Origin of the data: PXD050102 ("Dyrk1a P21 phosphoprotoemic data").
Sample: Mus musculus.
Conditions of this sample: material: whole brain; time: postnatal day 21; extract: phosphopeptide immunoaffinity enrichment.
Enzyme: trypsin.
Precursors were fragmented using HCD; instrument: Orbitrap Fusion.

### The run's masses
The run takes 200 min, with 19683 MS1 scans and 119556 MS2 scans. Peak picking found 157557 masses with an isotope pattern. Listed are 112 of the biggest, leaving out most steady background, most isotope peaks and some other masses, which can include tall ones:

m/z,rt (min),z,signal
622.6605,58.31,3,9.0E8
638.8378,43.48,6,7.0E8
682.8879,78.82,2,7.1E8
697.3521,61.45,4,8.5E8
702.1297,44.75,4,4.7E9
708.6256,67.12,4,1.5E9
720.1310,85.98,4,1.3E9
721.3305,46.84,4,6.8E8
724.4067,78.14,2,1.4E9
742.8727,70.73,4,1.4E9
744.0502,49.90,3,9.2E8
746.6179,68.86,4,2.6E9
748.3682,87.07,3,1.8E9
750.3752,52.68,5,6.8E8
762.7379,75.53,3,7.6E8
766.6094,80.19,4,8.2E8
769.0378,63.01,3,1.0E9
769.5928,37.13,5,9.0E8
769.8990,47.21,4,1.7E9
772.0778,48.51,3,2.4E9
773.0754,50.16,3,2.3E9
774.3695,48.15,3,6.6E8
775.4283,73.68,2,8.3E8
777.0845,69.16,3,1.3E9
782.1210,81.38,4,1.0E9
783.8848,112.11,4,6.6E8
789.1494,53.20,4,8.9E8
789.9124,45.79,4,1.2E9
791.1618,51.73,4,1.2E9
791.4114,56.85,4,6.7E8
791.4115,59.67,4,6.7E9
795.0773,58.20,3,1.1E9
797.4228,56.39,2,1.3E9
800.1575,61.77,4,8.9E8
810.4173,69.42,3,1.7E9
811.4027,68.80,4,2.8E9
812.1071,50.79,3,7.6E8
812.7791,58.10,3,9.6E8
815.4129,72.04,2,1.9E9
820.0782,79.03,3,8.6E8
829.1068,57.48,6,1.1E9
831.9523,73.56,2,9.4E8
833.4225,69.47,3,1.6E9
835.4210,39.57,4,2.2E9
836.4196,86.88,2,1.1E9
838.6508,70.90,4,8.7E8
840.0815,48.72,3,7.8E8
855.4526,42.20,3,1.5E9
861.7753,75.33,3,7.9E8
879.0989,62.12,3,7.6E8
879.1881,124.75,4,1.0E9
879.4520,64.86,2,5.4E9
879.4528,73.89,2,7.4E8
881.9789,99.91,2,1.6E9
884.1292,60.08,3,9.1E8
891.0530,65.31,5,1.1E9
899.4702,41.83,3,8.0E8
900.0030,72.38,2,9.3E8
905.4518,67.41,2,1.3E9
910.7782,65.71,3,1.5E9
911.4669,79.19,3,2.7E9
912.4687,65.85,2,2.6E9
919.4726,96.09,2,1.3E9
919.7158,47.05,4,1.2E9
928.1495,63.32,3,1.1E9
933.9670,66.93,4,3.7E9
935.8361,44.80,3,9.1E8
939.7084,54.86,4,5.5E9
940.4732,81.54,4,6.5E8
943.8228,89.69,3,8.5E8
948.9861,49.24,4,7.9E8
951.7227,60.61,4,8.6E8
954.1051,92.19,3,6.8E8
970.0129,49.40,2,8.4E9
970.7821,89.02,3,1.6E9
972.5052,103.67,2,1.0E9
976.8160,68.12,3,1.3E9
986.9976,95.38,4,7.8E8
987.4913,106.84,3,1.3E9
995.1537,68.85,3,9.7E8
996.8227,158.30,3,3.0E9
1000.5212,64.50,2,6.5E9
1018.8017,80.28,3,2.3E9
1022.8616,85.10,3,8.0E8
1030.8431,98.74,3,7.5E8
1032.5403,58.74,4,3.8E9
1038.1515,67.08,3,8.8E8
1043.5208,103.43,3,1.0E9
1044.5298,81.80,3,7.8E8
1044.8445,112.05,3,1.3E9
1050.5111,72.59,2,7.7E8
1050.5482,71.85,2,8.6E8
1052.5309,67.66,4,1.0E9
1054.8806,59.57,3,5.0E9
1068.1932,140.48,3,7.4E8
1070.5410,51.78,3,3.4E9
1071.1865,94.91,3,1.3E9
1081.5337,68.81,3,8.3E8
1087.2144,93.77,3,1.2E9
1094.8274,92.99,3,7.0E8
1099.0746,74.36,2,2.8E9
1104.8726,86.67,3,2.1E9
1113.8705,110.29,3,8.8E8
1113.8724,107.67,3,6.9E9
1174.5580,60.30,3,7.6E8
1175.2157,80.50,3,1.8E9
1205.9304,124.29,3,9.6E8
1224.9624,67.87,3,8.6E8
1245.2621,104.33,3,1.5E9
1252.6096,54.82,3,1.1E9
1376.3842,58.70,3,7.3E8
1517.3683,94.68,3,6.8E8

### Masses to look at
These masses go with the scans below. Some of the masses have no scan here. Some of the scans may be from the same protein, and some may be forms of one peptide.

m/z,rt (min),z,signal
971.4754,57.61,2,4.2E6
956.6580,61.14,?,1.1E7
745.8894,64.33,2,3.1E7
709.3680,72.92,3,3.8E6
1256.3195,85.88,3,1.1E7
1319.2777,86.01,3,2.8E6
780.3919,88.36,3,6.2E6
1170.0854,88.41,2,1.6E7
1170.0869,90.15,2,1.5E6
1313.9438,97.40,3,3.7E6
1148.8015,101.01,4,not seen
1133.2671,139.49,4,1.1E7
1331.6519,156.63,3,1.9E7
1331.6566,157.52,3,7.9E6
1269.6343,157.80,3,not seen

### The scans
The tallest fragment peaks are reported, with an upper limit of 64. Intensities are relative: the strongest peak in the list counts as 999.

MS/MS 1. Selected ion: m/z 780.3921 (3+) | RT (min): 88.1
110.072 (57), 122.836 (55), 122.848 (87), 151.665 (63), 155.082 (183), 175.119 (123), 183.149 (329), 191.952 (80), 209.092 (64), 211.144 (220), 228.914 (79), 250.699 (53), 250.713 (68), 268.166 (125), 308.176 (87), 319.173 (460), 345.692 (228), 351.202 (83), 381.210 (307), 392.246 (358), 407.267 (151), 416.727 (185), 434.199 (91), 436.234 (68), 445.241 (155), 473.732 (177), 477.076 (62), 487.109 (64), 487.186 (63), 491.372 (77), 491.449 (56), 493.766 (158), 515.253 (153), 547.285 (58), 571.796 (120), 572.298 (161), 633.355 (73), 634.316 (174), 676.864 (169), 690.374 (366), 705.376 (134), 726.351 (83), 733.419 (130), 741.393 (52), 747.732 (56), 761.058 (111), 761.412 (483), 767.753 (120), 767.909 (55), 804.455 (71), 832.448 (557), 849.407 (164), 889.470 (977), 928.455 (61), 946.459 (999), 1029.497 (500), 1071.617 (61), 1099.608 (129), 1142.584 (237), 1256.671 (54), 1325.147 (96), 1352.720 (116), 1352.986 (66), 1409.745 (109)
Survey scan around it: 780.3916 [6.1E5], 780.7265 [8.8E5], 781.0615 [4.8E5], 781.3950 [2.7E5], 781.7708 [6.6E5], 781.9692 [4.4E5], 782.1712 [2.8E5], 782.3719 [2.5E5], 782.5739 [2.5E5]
Peak assignments: internal-GP 155.082 | y1 175.119 | internal-PL-CO 183.149 | y4-NH3++ 209.092 | internal-PL 211.144 | internal-GPL 268.166 | y3 319.173 | b1 392.246 | y4 434.199 | y9++ 473.732 | y10-H3PO4++ 515.253 | y5 547.285 | y11-H3PO4++ 571.796 | y11-H3PO4++ M+1 572.298 | b4 633.355 | y6 634.316 | y13-H3PO4++ 676.864 | b5 690.374 | y14-H3PO4++ 705.376 | a6 733.419 | parent-H3PO4+++ 747.732 | b6 761.412 | a7 804.455 | b7 832.448 | y8 849.407 | b8 889.470 | y9-H2O 928.455 | y9 946.459 | y10-H3PO4 1029.497 | a10 1071.617 | b10 1099.608 | y11-H3PO4 1142.584 | y13-H3PO4 1352.720 | y14-H3PO4 1409.745
Possible peptides:
* (tmtpro)-SPSGGAAGPLLT(ph)PSQSLDGSR [confident, 99%]
From: BTB/POZ domain-containing protein KCTD12 (Kctd12, Q6WVG3)

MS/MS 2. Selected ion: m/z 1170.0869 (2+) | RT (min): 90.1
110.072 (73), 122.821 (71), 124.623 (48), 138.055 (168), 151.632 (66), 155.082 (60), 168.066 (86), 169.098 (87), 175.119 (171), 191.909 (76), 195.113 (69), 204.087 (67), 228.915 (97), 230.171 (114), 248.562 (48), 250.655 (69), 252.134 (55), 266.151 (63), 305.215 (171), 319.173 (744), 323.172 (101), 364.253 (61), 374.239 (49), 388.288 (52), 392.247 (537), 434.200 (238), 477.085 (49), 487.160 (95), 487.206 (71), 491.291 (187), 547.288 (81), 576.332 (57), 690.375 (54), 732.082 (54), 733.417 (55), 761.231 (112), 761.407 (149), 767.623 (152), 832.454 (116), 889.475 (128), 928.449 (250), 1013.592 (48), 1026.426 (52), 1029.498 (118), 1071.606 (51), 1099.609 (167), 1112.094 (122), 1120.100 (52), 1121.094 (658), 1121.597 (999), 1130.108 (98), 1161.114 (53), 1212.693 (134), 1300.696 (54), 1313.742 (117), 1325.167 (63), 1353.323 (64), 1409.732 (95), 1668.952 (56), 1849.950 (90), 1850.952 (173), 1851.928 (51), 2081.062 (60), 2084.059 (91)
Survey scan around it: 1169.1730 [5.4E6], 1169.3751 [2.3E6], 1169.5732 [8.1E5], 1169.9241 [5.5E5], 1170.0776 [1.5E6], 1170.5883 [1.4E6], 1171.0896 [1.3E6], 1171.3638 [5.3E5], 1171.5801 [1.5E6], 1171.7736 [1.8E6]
The same neutral mass as scan 1, in a different charge state, but 2 min later. A modification may sit on another residue here, which would move the fragments between the two sites. Shared peaks include scan 1's b6, b7, b8, b10, y1, y3, y4 and y5.
Peak assignments: internal-GP 155.082 | y1 175.119 | cleaved tag 305.215 | y3 319.173 | a1 364.253 | b1 392.247 | y4 434.200 | y5 547.288 | b3 576.332 | b5 690.375 | a6 733.417 | b6 761.407 | b7 832.454 | b8 889.475 | y9-H3PO4 928.449 | y9 1026.426 | y10-H3PO4 1029.498 | a10 1071.606 | b10 1099.609 | parent-H3PO4++ 1121.094 | parent-H3PO4++ M+1 1121.597 | b11 1212.693 | b12 1313.742 | y14-H3PO4 1409.732 | y20-H3PO4 1849.950 | y20-H3PO4 M+1 1850.952
Possible peptides:
* (tmtpro)-SPSGGAAGPLLTPSQS(ph)LDGSR [likely, 70%]
* (tmtpro)-SPSGGAAGPLLTPS(ph)QSLDGSR [unlikely, 25%]
The fragments leave the site open.
From: BTB/POZ domain-containing protein KCTD12 (Kctd12, Q6WVG3)

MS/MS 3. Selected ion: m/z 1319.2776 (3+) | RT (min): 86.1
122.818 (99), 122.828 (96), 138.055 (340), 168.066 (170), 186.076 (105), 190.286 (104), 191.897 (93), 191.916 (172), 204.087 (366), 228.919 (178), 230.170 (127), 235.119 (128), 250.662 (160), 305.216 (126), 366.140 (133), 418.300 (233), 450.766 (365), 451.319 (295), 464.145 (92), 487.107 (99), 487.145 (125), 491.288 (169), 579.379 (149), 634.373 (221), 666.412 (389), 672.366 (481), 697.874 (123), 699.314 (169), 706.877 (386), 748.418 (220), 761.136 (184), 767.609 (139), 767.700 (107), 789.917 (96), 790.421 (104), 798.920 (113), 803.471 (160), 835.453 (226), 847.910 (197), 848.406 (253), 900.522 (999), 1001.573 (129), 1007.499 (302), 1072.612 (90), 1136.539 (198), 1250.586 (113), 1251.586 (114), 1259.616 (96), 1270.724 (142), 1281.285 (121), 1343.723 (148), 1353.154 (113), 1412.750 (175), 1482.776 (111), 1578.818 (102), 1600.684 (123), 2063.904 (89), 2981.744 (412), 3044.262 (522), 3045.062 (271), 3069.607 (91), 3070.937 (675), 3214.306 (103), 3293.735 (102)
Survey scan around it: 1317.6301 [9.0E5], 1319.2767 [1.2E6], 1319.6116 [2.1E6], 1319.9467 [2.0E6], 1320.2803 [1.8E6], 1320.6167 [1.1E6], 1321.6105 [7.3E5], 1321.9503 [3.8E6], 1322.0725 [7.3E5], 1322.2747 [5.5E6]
Peak assignments: internal-PH 235.119 | cleaved tag 305.216 | b1 418.300 | y5++ 450.766 | y1 451.319 | internal-NM(ox)SD 464.145 | y2 579.379 | b3 634.373 | y3 666.412 | y10++ 672.366 | y11-H3PO4++ 706.877 | b4 748.418 | y13-H3PO4++ 798.920 | y4 803.471 | b5 835.453 | y13++ 847.910 | y13++ M+1 848.406 | y5 900.522 | y6 1001.573 | b7 1007.499 | y7 1072.612 | b8 1136.539 | b9 1250.586 | b9 M+1 1251.586 | y10 1343.723 | y11-H3PO4 1412.750
Possible peptides:
* (tmtpro)-LSENSGDENM(ox)SDVTFDSLPSS(ph)PSSATPHSQK(tmtpro) [confident, 98%]
From: Eukaryotic elongation factor 2 kinase (Eef2k, O08796)

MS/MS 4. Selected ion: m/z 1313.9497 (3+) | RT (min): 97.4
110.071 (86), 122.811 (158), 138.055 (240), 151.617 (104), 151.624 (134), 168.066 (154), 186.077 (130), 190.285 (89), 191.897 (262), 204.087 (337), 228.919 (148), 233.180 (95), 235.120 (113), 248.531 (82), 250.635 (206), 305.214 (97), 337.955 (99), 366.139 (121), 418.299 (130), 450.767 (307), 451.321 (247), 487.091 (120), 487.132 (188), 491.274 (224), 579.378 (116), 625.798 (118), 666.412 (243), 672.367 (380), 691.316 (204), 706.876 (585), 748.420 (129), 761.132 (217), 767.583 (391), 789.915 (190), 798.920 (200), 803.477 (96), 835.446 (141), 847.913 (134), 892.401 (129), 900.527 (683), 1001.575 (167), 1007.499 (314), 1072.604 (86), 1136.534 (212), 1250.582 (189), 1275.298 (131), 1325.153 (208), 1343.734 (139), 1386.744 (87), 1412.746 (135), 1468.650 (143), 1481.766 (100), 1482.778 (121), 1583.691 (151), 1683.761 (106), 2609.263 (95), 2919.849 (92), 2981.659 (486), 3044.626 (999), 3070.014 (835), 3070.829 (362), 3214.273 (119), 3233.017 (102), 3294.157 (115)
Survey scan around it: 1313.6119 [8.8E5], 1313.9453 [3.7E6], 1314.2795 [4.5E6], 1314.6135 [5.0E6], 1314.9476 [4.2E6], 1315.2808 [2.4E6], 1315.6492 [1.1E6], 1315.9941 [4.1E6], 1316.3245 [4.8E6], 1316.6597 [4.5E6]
Compared with scan 3, this peptide measures about 15.98 Da lighter. The peaks in common include scan 3's y4, y5, y5++, y6, y7, y10, y10++ and y13++.
Peak assignments: Imm-H 110.071 | cleaved tag 305.214 | b1 418.299 | y5++ 450.767 | y1 451.321 | y2 579.378 | y3 666.412 | y10++ 672.367 | y11-H3PO4++ 706.876 | b4 748.420 | y13-H3PO4++ 798.920 | y4 803.477 | b5 835.446 | y13++ 847.913 | y5 900.527 | y6 1001.575 | b7 1007.499 | y7 1072.604 | b8 1136.534 | b9 1250.582 | y10 1343.734 | y11-H3PO4 1412.746 | b11 1468.650 | b12 1583.691
Possible peptides:
* (tmtpro)-LSENSGDENMSDVTFDSLPSS(ph)PSSATPHSQK(tmtpro) [confident, 98%]
From: Eukaryotic elongation factor 2 kinase (Eef2k, O08796)

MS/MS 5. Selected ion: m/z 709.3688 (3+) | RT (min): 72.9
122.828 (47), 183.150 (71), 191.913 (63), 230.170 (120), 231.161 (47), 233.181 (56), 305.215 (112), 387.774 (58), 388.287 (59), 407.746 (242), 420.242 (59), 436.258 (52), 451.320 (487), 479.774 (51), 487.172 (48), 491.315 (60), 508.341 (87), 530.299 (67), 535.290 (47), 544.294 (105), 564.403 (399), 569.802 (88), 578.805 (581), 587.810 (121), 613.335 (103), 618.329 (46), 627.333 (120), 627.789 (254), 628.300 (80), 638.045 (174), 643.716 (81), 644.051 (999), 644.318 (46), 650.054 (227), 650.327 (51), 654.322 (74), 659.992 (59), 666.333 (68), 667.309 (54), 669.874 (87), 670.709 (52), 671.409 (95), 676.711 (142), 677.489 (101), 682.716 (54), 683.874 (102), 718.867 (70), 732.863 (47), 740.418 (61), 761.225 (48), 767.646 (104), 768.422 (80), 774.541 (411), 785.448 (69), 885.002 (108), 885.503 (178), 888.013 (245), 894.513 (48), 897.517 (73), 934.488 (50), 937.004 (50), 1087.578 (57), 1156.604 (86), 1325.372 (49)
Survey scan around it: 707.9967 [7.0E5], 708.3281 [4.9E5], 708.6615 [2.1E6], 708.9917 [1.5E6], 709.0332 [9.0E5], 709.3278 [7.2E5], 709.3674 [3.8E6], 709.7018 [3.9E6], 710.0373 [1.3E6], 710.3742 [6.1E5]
Peak assignments: b1++ 231.161 | cleaved tag 305.215 | y4++ 387.774 | b6-H3PO4++ 407.746 | b7-H3PO4++ 436.258 | y1 451.320 | b8-H3PO4++ 479.774 | b9-H3PO4++ 544.294 | y2 564.403 | b10-H3PO4++ 627.789 | b4-NH3 671.409 | parent-H3PO4+++ 676.711 | y3 677.489 | b12-H3PO4++ 732.863 | y4 774.541 | b9-H3PO4 1087.578
Possible peptides:
* (tmtpro)-RVAGGS(ph)GSES(ph)PLLK(tmtpro) [confident, 99%]
From: Phosphatidylserine synthase 2 (Ptdss2, Q9Z1X2)

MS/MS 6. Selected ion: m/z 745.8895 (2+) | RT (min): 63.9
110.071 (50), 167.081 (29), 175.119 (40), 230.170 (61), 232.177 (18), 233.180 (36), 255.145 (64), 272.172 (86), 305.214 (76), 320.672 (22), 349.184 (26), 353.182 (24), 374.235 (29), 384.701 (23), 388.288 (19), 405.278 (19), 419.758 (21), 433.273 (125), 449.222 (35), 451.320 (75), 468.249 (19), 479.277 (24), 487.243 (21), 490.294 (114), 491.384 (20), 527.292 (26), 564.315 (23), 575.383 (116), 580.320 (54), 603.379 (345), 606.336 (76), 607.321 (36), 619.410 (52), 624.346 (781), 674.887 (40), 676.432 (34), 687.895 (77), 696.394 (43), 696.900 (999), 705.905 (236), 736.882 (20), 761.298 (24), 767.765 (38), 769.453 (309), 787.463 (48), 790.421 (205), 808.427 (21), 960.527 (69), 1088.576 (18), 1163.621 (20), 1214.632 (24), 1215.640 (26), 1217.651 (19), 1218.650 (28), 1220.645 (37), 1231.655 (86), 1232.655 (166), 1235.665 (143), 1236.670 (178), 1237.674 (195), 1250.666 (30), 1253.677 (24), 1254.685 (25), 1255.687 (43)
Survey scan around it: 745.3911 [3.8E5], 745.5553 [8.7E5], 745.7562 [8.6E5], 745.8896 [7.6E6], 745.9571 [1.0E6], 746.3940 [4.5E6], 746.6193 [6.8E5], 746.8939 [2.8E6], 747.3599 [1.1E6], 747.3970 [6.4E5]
Peak assignments: y1 175.119 | y2-NH3 255.145 | y2 272.172 | cleaved tag 305.214 | internal-PPGT 353.182 | a1 405.278 | b1 433.273 | b2 490.294 | y5 527.292 | a3 575.383 | b3 603.379 | y6-H2O 606.336 | y6-NH3 607.321 | y6 624.346 | parent-H3PO4++ 696.900 | parent-H2O++ 736.882 | b5-H3PO4 769.453 | y8-H3PO4 790.421 | y10-H3PO4 960.527
Possible peptides:
* (tmtpro)-QGLPS(ph)PPGTPR [confident, 99%]
From: Palmitoyltransferase ZDHHC8 (Zdhhc8, Q5Y5T5)

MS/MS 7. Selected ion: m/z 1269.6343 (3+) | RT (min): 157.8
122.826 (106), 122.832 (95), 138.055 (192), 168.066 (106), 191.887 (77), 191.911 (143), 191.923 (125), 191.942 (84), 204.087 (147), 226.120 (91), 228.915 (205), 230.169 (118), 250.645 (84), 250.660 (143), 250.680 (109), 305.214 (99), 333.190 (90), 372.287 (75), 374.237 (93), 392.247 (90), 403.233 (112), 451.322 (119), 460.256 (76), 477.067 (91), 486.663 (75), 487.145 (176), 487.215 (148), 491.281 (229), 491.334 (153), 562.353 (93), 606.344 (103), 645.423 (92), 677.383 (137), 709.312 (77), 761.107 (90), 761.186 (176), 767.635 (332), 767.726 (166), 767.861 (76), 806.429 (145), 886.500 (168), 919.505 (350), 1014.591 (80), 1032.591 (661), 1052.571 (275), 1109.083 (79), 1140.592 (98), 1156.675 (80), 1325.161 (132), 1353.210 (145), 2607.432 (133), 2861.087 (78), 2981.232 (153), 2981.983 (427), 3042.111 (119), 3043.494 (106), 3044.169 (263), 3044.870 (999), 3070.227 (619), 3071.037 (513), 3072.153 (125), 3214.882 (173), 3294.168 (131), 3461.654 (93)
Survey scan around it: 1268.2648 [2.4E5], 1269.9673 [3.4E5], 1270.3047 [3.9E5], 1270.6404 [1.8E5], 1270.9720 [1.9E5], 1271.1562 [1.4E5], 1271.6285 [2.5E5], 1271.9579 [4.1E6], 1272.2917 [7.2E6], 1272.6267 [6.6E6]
Peak assignments: cleaved tag 305.214 | y3 333.190 | b1 392.247 | b3 562.353 | b4 677.383 | b5 806.429 | y8 886.500 | b6 919.505 | b7 1032.591 | y10-H3PO4 1052.571
Possible peptides:
* (tmtpro)-SLGDELLPLGYAEPEPQEGASAGAPS(ph)PTLELASR [probable, 85%]
From: BTB/POZ domain-containing protein KCTD12 (Kctd12, Q6WVG3)

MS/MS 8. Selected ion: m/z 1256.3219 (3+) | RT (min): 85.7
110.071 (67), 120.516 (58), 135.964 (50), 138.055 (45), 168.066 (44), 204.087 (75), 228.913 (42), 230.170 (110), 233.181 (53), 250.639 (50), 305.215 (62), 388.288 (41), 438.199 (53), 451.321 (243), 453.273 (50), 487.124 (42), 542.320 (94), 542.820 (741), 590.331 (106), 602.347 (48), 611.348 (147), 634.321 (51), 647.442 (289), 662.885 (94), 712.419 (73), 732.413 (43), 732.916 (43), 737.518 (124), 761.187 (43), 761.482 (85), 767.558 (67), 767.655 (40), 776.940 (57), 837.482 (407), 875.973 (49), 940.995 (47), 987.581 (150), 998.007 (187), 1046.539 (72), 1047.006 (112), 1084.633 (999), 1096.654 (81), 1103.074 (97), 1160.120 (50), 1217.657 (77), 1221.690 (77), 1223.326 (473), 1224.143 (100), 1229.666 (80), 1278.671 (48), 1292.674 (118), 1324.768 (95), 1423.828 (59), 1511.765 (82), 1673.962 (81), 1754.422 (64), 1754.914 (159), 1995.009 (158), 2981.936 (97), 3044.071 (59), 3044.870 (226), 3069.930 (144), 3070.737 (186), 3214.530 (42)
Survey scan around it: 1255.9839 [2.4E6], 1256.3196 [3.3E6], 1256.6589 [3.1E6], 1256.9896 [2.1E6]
Peak assignments: Imm-H 110.071 | cleaved tag 305.215 | internal-PPEN 438.199 | y1 451.321 | internal-PILE 453.273 | y7++ 542.820 | internal-PILEH 590.331 | y8-H2O++ 602.347 | y8++ 611.348 | internal-PPENPV 634.321 | y3 647.442 | b6++ 662.885 | b7++ 712.419 | y10++ 732.413 | y10++ M+1 732.916 | b1 737.518 | y4 761.482 | b8++ 776.940 | y12++ 837.482 | b10-H3PO4++ 875.973 | y6 987.581 | b12-H3PO4++ 998.007 | b13-H3PO4++ 1046.539 | y7 1084.633 | b4 1096.654 | b14-H3PO4++ 1103.074 | y8 1221.690 | parent-H3PO4+++ 1223.326 | b16-H3PO4++ 1224.143 | b17-H3PO4++ 1292.674 | b6 1324.768 | b7 1423.828 | y12 1673.962 | b12-H3PO4 1995.009
Possible peptides:
* (tmtpro)-K(tmtpro)TEEVEVES(ph)EEDPILEHPPENPVK(tmtpro) as its M+1 isotope [confident, 99%]
From: Protein IMPACT (Impact, O55091)

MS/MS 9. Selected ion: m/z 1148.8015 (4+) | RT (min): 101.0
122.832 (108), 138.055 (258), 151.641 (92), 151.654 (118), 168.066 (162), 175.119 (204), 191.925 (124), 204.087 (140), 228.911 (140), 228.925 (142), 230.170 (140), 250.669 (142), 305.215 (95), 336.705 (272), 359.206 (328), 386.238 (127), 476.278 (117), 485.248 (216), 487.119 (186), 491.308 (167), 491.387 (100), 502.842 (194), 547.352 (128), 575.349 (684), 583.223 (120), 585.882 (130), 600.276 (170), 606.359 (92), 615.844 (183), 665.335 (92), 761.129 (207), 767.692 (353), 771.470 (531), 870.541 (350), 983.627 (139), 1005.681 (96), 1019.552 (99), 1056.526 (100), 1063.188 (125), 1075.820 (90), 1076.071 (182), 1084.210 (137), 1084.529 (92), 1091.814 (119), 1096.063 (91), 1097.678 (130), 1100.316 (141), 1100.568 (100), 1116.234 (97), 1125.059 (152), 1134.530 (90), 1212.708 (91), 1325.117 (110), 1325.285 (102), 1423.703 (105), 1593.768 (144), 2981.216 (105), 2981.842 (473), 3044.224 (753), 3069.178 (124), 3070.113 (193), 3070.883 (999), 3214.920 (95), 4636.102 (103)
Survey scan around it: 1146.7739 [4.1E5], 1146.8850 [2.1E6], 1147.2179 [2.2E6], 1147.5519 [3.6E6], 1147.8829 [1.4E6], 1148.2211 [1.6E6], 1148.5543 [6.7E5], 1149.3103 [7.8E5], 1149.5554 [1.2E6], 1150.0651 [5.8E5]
Peak assignments: y1 175.119 | cleaved tag 305.215 | y3 359.206 | b2 476.278 | y5-H3PO4 485.248 | a3 547.352 | b3 575.349 | y5 583.223 | b5 771.470 | b6 870.541 | b7 983.627 | y13++ 1056.526 | b8 1097.678 | y23-H3PO4++ 1593.768
Possible peptides:
* (tmtpro)-GNVPVVLNNPYSENEQS(ph)PASGK(tmtpro)QS(ph)PTK(tmtpro)NGS(ph)PSR [unlikely, 35%]
* (tmtpro)-GNVPVVLNNPYSENEQSPAS(ph)GK(tmtpro)QS(ph)PTK(tmtpro)NGS(ph)PSR [unlikely, 15%]
* (tmtpro)-GNVPVVLNNPYS(ph)ENEQSPASGK(tmtpro)QS(ph)PTK(tmtpro)NGS(ph)PSR [unlikely, 10%]
* (tmtpro)-GNVPVVLNNPYSENEQS(ph)PASGK(tmtpro)QSPT(ph)K(tmtpro)NGS(ph)PSR [unlikely, 5%]
The fragments leave the site open.
From: Nitric oxide synthase 1 (Nos1, Q9Z0J4), if the peptide is right

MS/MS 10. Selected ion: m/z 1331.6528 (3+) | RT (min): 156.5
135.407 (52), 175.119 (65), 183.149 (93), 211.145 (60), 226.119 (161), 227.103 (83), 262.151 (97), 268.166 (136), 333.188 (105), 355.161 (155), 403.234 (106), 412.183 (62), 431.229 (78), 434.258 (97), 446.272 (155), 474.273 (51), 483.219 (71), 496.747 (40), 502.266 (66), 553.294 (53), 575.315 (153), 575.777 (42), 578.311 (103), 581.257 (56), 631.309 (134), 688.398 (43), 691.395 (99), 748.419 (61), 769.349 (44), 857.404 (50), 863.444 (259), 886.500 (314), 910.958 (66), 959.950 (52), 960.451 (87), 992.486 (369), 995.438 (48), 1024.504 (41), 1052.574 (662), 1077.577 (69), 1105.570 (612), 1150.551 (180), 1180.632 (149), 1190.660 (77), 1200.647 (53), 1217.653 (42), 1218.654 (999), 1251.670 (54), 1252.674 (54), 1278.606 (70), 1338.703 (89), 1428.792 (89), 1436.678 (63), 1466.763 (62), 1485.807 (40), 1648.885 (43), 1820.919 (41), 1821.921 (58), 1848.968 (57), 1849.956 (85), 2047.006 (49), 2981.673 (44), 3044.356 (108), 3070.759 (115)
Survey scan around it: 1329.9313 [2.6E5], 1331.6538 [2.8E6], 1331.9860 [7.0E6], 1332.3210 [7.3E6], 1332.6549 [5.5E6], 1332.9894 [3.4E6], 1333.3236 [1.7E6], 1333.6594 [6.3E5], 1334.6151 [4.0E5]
Relative to scan 7, this peptide measures about 186.06 Da heavier. Shared peaks include scan 7's y3 and y8. Shifted by that mass: scan 7's b1 to 578.311 (b3 here), b3 to 748.419 (b5 here), b4 to 863.444 (b6 here), b5 to 992.486 (b7 here), b6 to 1105.570 (b8 here).
Peak assignments: y1 175.119 | internal-LP-CO 183.149 | internal-LP 211.145 | internal-PQ 226.119 | internal-EP 227.103 | y2 262.151 | internal-PLG 268.166 | y3 333.188 | internal-EPQ 355.161 | internal-PQEG 412.183 | internal-PLGY 431.229 | b1 434.258 | y4 446.272 | internal-PQEGA 483.219 | internal-PLGYA 502.266 | y5 575.315 | y10++ 575.777 | b3 578.311 | internal-PEPQE 581.257 | internal-PLGYAE 631.309 | y6 688.398 | b4 691.395 | b5 748.419 | b6 863.444 | y8 886.500 | y19-H3PO4++ 910.958 | y19++ 959.950 | y19++ M+1 960.451 | b7 992.486 | y10-H3PO4 1052.574 | a8 1077.577 | b8 1105.570 | y10 1150.551 | y12-H3PO4 1180.632 | a9 1190.660 | b9-H2O 1200.647 | b9 1218.654 | y13-H3PO4 1251.670 | y13-H3PO4 M+1 1252.674 | y12 1278.606 | y14-H3PO4 1338.703 | b11 1428.792 | y14 1436.678 | y16-H3PO4 1466.763 | b12 1485.807 | b13 1648.885 | y19-H3PO4 1820.919 | y19-H3PO4 M+1 1821.921 | b15 1848.968 | b15 M+1 1849.956 | y21-H3PO4 2047.006
Possible peptides:
* (tmtpro)-EGSLGDELLPLGYAEPEPQEGASAGAPS(ph)PTLELASR [confident, 99%]
From: BTB/POZ domain-containing protein KCTD12 (Kctd12, Q6WVG3)

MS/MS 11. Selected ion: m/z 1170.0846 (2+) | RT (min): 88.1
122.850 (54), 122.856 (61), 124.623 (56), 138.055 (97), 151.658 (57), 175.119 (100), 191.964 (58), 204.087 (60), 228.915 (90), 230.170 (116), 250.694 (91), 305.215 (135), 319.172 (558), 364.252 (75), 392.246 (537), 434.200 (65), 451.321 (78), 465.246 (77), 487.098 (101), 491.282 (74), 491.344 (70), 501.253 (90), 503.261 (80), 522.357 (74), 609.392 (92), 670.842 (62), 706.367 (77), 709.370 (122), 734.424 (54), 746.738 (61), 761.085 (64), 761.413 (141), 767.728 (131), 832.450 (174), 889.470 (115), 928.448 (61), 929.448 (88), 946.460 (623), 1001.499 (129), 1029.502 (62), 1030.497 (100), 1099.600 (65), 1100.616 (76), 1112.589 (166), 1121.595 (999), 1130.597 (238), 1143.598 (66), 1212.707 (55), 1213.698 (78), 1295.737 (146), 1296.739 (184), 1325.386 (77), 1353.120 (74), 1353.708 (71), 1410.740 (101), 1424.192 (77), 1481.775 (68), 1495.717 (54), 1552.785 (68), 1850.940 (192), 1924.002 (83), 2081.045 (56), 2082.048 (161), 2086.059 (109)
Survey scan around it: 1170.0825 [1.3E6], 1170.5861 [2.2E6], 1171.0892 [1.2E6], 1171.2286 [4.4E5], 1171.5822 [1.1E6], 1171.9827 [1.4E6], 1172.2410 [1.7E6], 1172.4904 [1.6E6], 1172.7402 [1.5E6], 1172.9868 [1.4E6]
The same neutral mass as scan 1, at another charge and at about the same time. The peaks in common include scan 1's b6, b7, b8, b10, y1, y3, y4 and y9.
Peak assignments: y1 175.119 | cleaved tag 305.215 | y3 319.172 | a1 364.252 | b1 392.246 | y4 434.200 | b6 761.413 | b7 832.450 | b8 889.470 | y9-H2O 928.448 | y9 946.460 | y10-H3PO4 1029.502 | b10 1099.600 | b12-H3PO4 1295.737 | b12-H3PO4 M+1 1296.739
Possible peptides:
* (tmtpro)-SPSGGAAGPLLT(ph)PSQSLDGSR [confident, 98%]
From: BTB/POZ domain-containing protein KCTD12 (Kctd12, Q6WVG3)

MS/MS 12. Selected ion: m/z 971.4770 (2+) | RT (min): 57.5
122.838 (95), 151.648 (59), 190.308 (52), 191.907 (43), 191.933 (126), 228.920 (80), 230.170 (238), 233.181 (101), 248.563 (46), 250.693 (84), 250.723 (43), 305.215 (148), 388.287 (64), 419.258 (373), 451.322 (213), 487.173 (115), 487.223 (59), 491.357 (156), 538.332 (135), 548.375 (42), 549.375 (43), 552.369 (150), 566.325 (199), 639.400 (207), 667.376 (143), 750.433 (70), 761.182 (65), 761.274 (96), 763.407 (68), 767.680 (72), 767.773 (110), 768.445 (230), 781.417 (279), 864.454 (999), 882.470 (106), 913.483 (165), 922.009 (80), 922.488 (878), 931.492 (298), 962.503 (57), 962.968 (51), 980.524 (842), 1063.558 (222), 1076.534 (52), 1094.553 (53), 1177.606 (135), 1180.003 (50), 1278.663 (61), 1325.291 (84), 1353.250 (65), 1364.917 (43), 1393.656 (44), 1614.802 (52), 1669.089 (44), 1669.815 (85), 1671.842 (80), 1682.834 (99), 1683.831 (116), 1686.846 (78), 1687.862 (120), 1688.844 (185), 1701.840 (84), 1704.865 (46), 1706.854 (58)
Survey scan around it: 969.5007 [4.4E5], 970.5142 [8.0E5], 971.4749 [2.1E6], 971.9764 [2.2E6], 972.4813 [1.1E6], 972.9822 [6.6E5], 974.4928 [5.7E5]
Peak assignments: cleaved tag 305.215 | b1 419.258 | y1 451.322 | a2 538.332 | y2 552.369 | b2 566.325 | y3 639.400 | b3 667.376 | y4-H2O 750.433 | b4-H2O 763.407 | y4 768.445 | b4 781.417 | b5-H3PO4 864.454 | parent-H3PO4++ 922.488 | y6-H2O 962.503 | parent-NH3++ 962.968 | y6 980.524 | y7-H3PO4 1063.558 | b7-H3PO4 1076.534 | y8-H3PO4 1177.606 | y9-H3PO4 1278.663 | b10-H3PO4 1393.656
Possible peptides:
* (tmtpro)-NFTNT(ph)PDESTK(tmtpro) [confident, 99%]
From: Protein IMPACT (Impact, O55091)

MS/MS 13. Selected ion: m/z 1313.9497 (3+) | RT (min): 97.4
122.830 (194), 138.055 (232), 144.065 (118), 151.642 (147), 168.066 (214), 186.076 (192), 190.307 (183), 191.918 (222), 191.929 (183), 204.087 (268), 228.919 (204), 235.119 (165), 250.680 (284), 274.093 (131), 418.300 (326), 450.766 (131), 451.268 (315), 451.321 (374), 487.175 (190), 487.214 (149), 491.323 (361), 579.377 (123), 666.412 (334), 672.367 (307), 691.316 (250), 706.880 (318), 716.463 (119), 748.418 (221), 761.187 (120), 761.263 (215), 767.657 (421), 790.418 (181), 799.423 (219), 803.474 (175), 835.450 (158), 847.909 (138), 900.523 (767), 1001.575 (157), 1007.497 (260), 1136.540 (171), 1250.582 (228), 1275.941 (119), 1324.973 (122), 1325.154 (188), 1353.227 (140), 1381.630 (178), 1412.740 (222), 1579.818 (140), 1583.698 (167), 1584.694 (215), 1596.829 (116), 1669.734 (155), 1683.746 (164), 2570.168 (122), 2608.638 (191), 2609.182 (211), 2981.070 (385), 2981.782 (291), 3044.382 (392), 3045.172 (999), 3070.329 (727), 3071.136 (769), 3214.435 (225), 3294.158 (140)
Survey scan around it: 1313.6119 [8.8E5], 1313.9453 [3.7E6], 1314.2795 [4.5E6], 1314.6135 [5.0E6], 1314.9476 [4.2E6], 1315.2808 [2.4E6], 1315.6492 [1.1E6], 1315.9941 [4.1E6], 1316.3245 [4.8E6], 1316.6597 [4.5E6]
The same precursor as scan 4 and at about the same time. Recurring here: scan 4's y2, y3, y4, y5, y5++, y6, y10++ and y13++.
Peak assignments: b1 418.300 | y5++ 450.766 | y1 451.321 | y2 579.377 | y3 666.412 | y10++ 672.367 | y11-H3PO4++ 706.880 | b4 748.418 | y4 803.474 | b5 835.450 | y13++ 847.909 | y5 900.523 | y6 1001.575 | b7 1007.497 | b8 1136.540 | b9 1250.582 | b10 1381.630 | y11-H3PO4 1412.740 | b12 1583.698 | b12 M+1 1584.694 | y13-H3PO4 1596.829
Possible peptides:
* (tmtpro)-LSENSGDENMSDVTFDSLPSS(ph)PSSATPHSQK(tmtpro) [probable, 90%]
From: Eukaryotic elongation factor 2 kinase (Eef2k, O08796)

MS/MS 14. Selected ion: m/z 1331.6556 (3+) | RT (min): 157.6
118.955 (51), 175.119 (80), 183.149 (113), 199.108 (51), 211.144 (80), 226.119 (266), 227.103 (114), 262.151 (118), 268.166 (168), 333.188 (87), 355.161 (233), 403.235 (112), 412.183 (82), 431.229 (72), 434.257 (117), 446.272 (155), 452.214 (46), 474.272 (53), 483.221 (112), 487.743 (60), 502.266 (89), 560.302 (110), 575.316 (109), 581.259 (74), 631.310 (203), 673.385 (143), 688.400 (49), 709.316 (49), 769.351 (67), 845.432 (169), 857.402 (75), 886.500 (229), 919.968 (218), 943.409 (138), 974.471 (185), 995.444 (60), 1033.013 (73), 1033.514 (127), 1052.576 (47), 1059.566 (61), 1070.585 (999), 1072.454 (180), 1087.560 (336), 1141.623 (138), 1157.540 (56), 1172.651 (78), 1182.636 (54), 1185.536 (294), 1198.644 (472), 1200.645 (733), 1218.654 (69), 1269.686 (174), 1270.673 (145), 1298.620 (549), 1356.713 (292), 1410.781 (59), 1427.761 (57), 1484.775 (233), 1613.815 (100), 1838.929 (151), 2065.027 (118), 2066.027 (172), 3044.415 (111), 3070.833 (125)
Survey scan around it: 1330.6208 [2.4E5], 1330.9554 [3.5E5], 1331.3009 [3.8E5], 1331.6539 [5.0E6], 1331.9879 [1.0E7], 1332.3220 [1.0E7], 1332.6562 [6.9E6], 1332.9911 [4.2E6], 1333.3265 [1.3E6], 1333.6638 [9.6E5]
The same precursor as scan 10. A modification may sit on another residue here, which would move the fragments between the two sites. Shared peaks include that scan's b1, y1, y2, y3, y4, y5, y6 and y8.
Peak assignments: y1 175.119 | internal-LP-CO 183.149 | internal-PT 199.108 | internal-LP 211.144 | internal-PQ 226.119 | internal-EP 227.103 | y2 262.151 | internal-PLG 268.166 | y3 333.188 | internal-EPQ 355.161 | internal-PQEG 412.183 | internal-PLGY 431.229 | b1 434.257 | y4 446.272 | internal-PEPQ 452.214 | internal-PQEGA 483.221 | internal-PLGYA 502.266 | b3-H3PO4 560.302 | y5 575.316 | internal-PEPQE 581.259 | internal-PLGYAE 631.310 | b4-H3PO4 673.385 | y6 688.400 | b6-H3PO4 845.432 | y8 886.500 | y19++ 919.968 | b6 943.409 | b7-H3PO4 974.471 | y21++ 1033.013 | y21++ M+1 1033.514 | y10-H2O 1052.576 | y10 1070.585 | b7 1072.454 | b8-H3PO4 1087.560 | y11 1141.623 | a8 1157.540 | b8 1185.536 | y12 1198.644 | b9-H3PO4 1200.645 | y13 1269.686 | b9 1298.620 | y14 1356.713 | b11-H3PO4 1410.781 | y15 1427.761 | y16 1484.775 | y17 1613.815 | y19 1838.929 | y21 2065.027 | y21 M+1 2066.027
Possible peptides:
* (tmtpro)-EGS(ph)LGDELLPLGYAEPEPQEGASAGAPSPTLELASR [confident, 99%]
From: BTB/POZ domain-containing protein KCTD12 (Kctd12, Q6WVG3)

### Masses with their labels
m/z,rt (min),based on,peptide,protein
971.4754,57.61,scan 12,(tmtpro)-NFTNT(ph)PDESTK(tmtpro),Impact
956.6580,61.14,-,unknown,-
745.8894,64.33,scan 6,(tmtpro)-QGLPS(ph)PPGTPR,Zdhhc8
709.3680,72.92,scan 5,(tmtpro)-RVAGGS(ph)GSES(ph)PLLK(tmtpro),Ptdss2
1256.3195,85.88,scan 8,(tmtpro)-K(tmtpro)TEEVEVES(ph)EEDPILEHPPENPVK(tmtpro) as its M+1 isotope,Impact
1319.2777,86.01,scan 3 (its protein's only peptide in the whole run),(tmtpro)-LSENSGDENM(ox)SDVTFDSLPSS(ph)PSSATPHSQK(tmtpro),Eef2k (rests on one peptide)
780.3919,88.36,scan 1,(tmtpro)-SPSGGAAGPLLT(ph)PSQSLDGSR,Kctd12
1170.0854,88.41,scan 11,(tmtpro)-SPSGGAAGPLLT(ph)PSQSLDGSR,Kctd12
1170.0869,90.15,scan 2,(tmtpro)-SPSGGAAGPLLTPSQS(ph)LDGSR (site uncertain),Kctd12
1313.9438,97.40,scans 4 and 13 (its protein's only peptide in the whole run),(tmtpro)-LSENSGDENMSDVTFDSLPSS(ph)PSSATPHSQK(tmtpro),Eef2k (rests on one peptide)
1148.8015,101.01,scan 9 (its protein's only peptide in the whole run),(tmtpro)-GNVPVVLNNPYSENEQS(ph)PASGK(tmtpro)QS(ph)PTK(tmtpro)NGS(ph)PSR (only a guess),"Nos1, if the peptide is right (rests on one peptide)"
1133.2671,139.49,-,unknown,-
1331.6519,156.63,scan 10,(tmtpro)-EGSLGDELLPLGYAEPEPQEGASAGAPS(ph)PTLELASR,Kctd12
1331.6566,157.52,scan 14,(tmtpro)-EGS(ph)LGDELLPLGYAEPEPQEGASAGAPSPTLELASR,Kctd12
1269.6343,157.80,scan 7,(tmtpro)-SLGDELLPLGYAEPEPQEGASAGAPS(ph)PTLELASR,Kctd12

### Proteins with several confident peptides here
- Scans 1, 2, 7, 10, 11 and 14: 3 peptides of BTB/POZ domain-containing protein KCTD12 (Kctd12, Q6WVG3). These scans cover residues 151-207 of its 327 residues.
- Scans 8 and 12: 2 peptides of Protein IMPACT (Impact, O55091). These scans cover residues 129-152 and 292-302 of its 318 residues.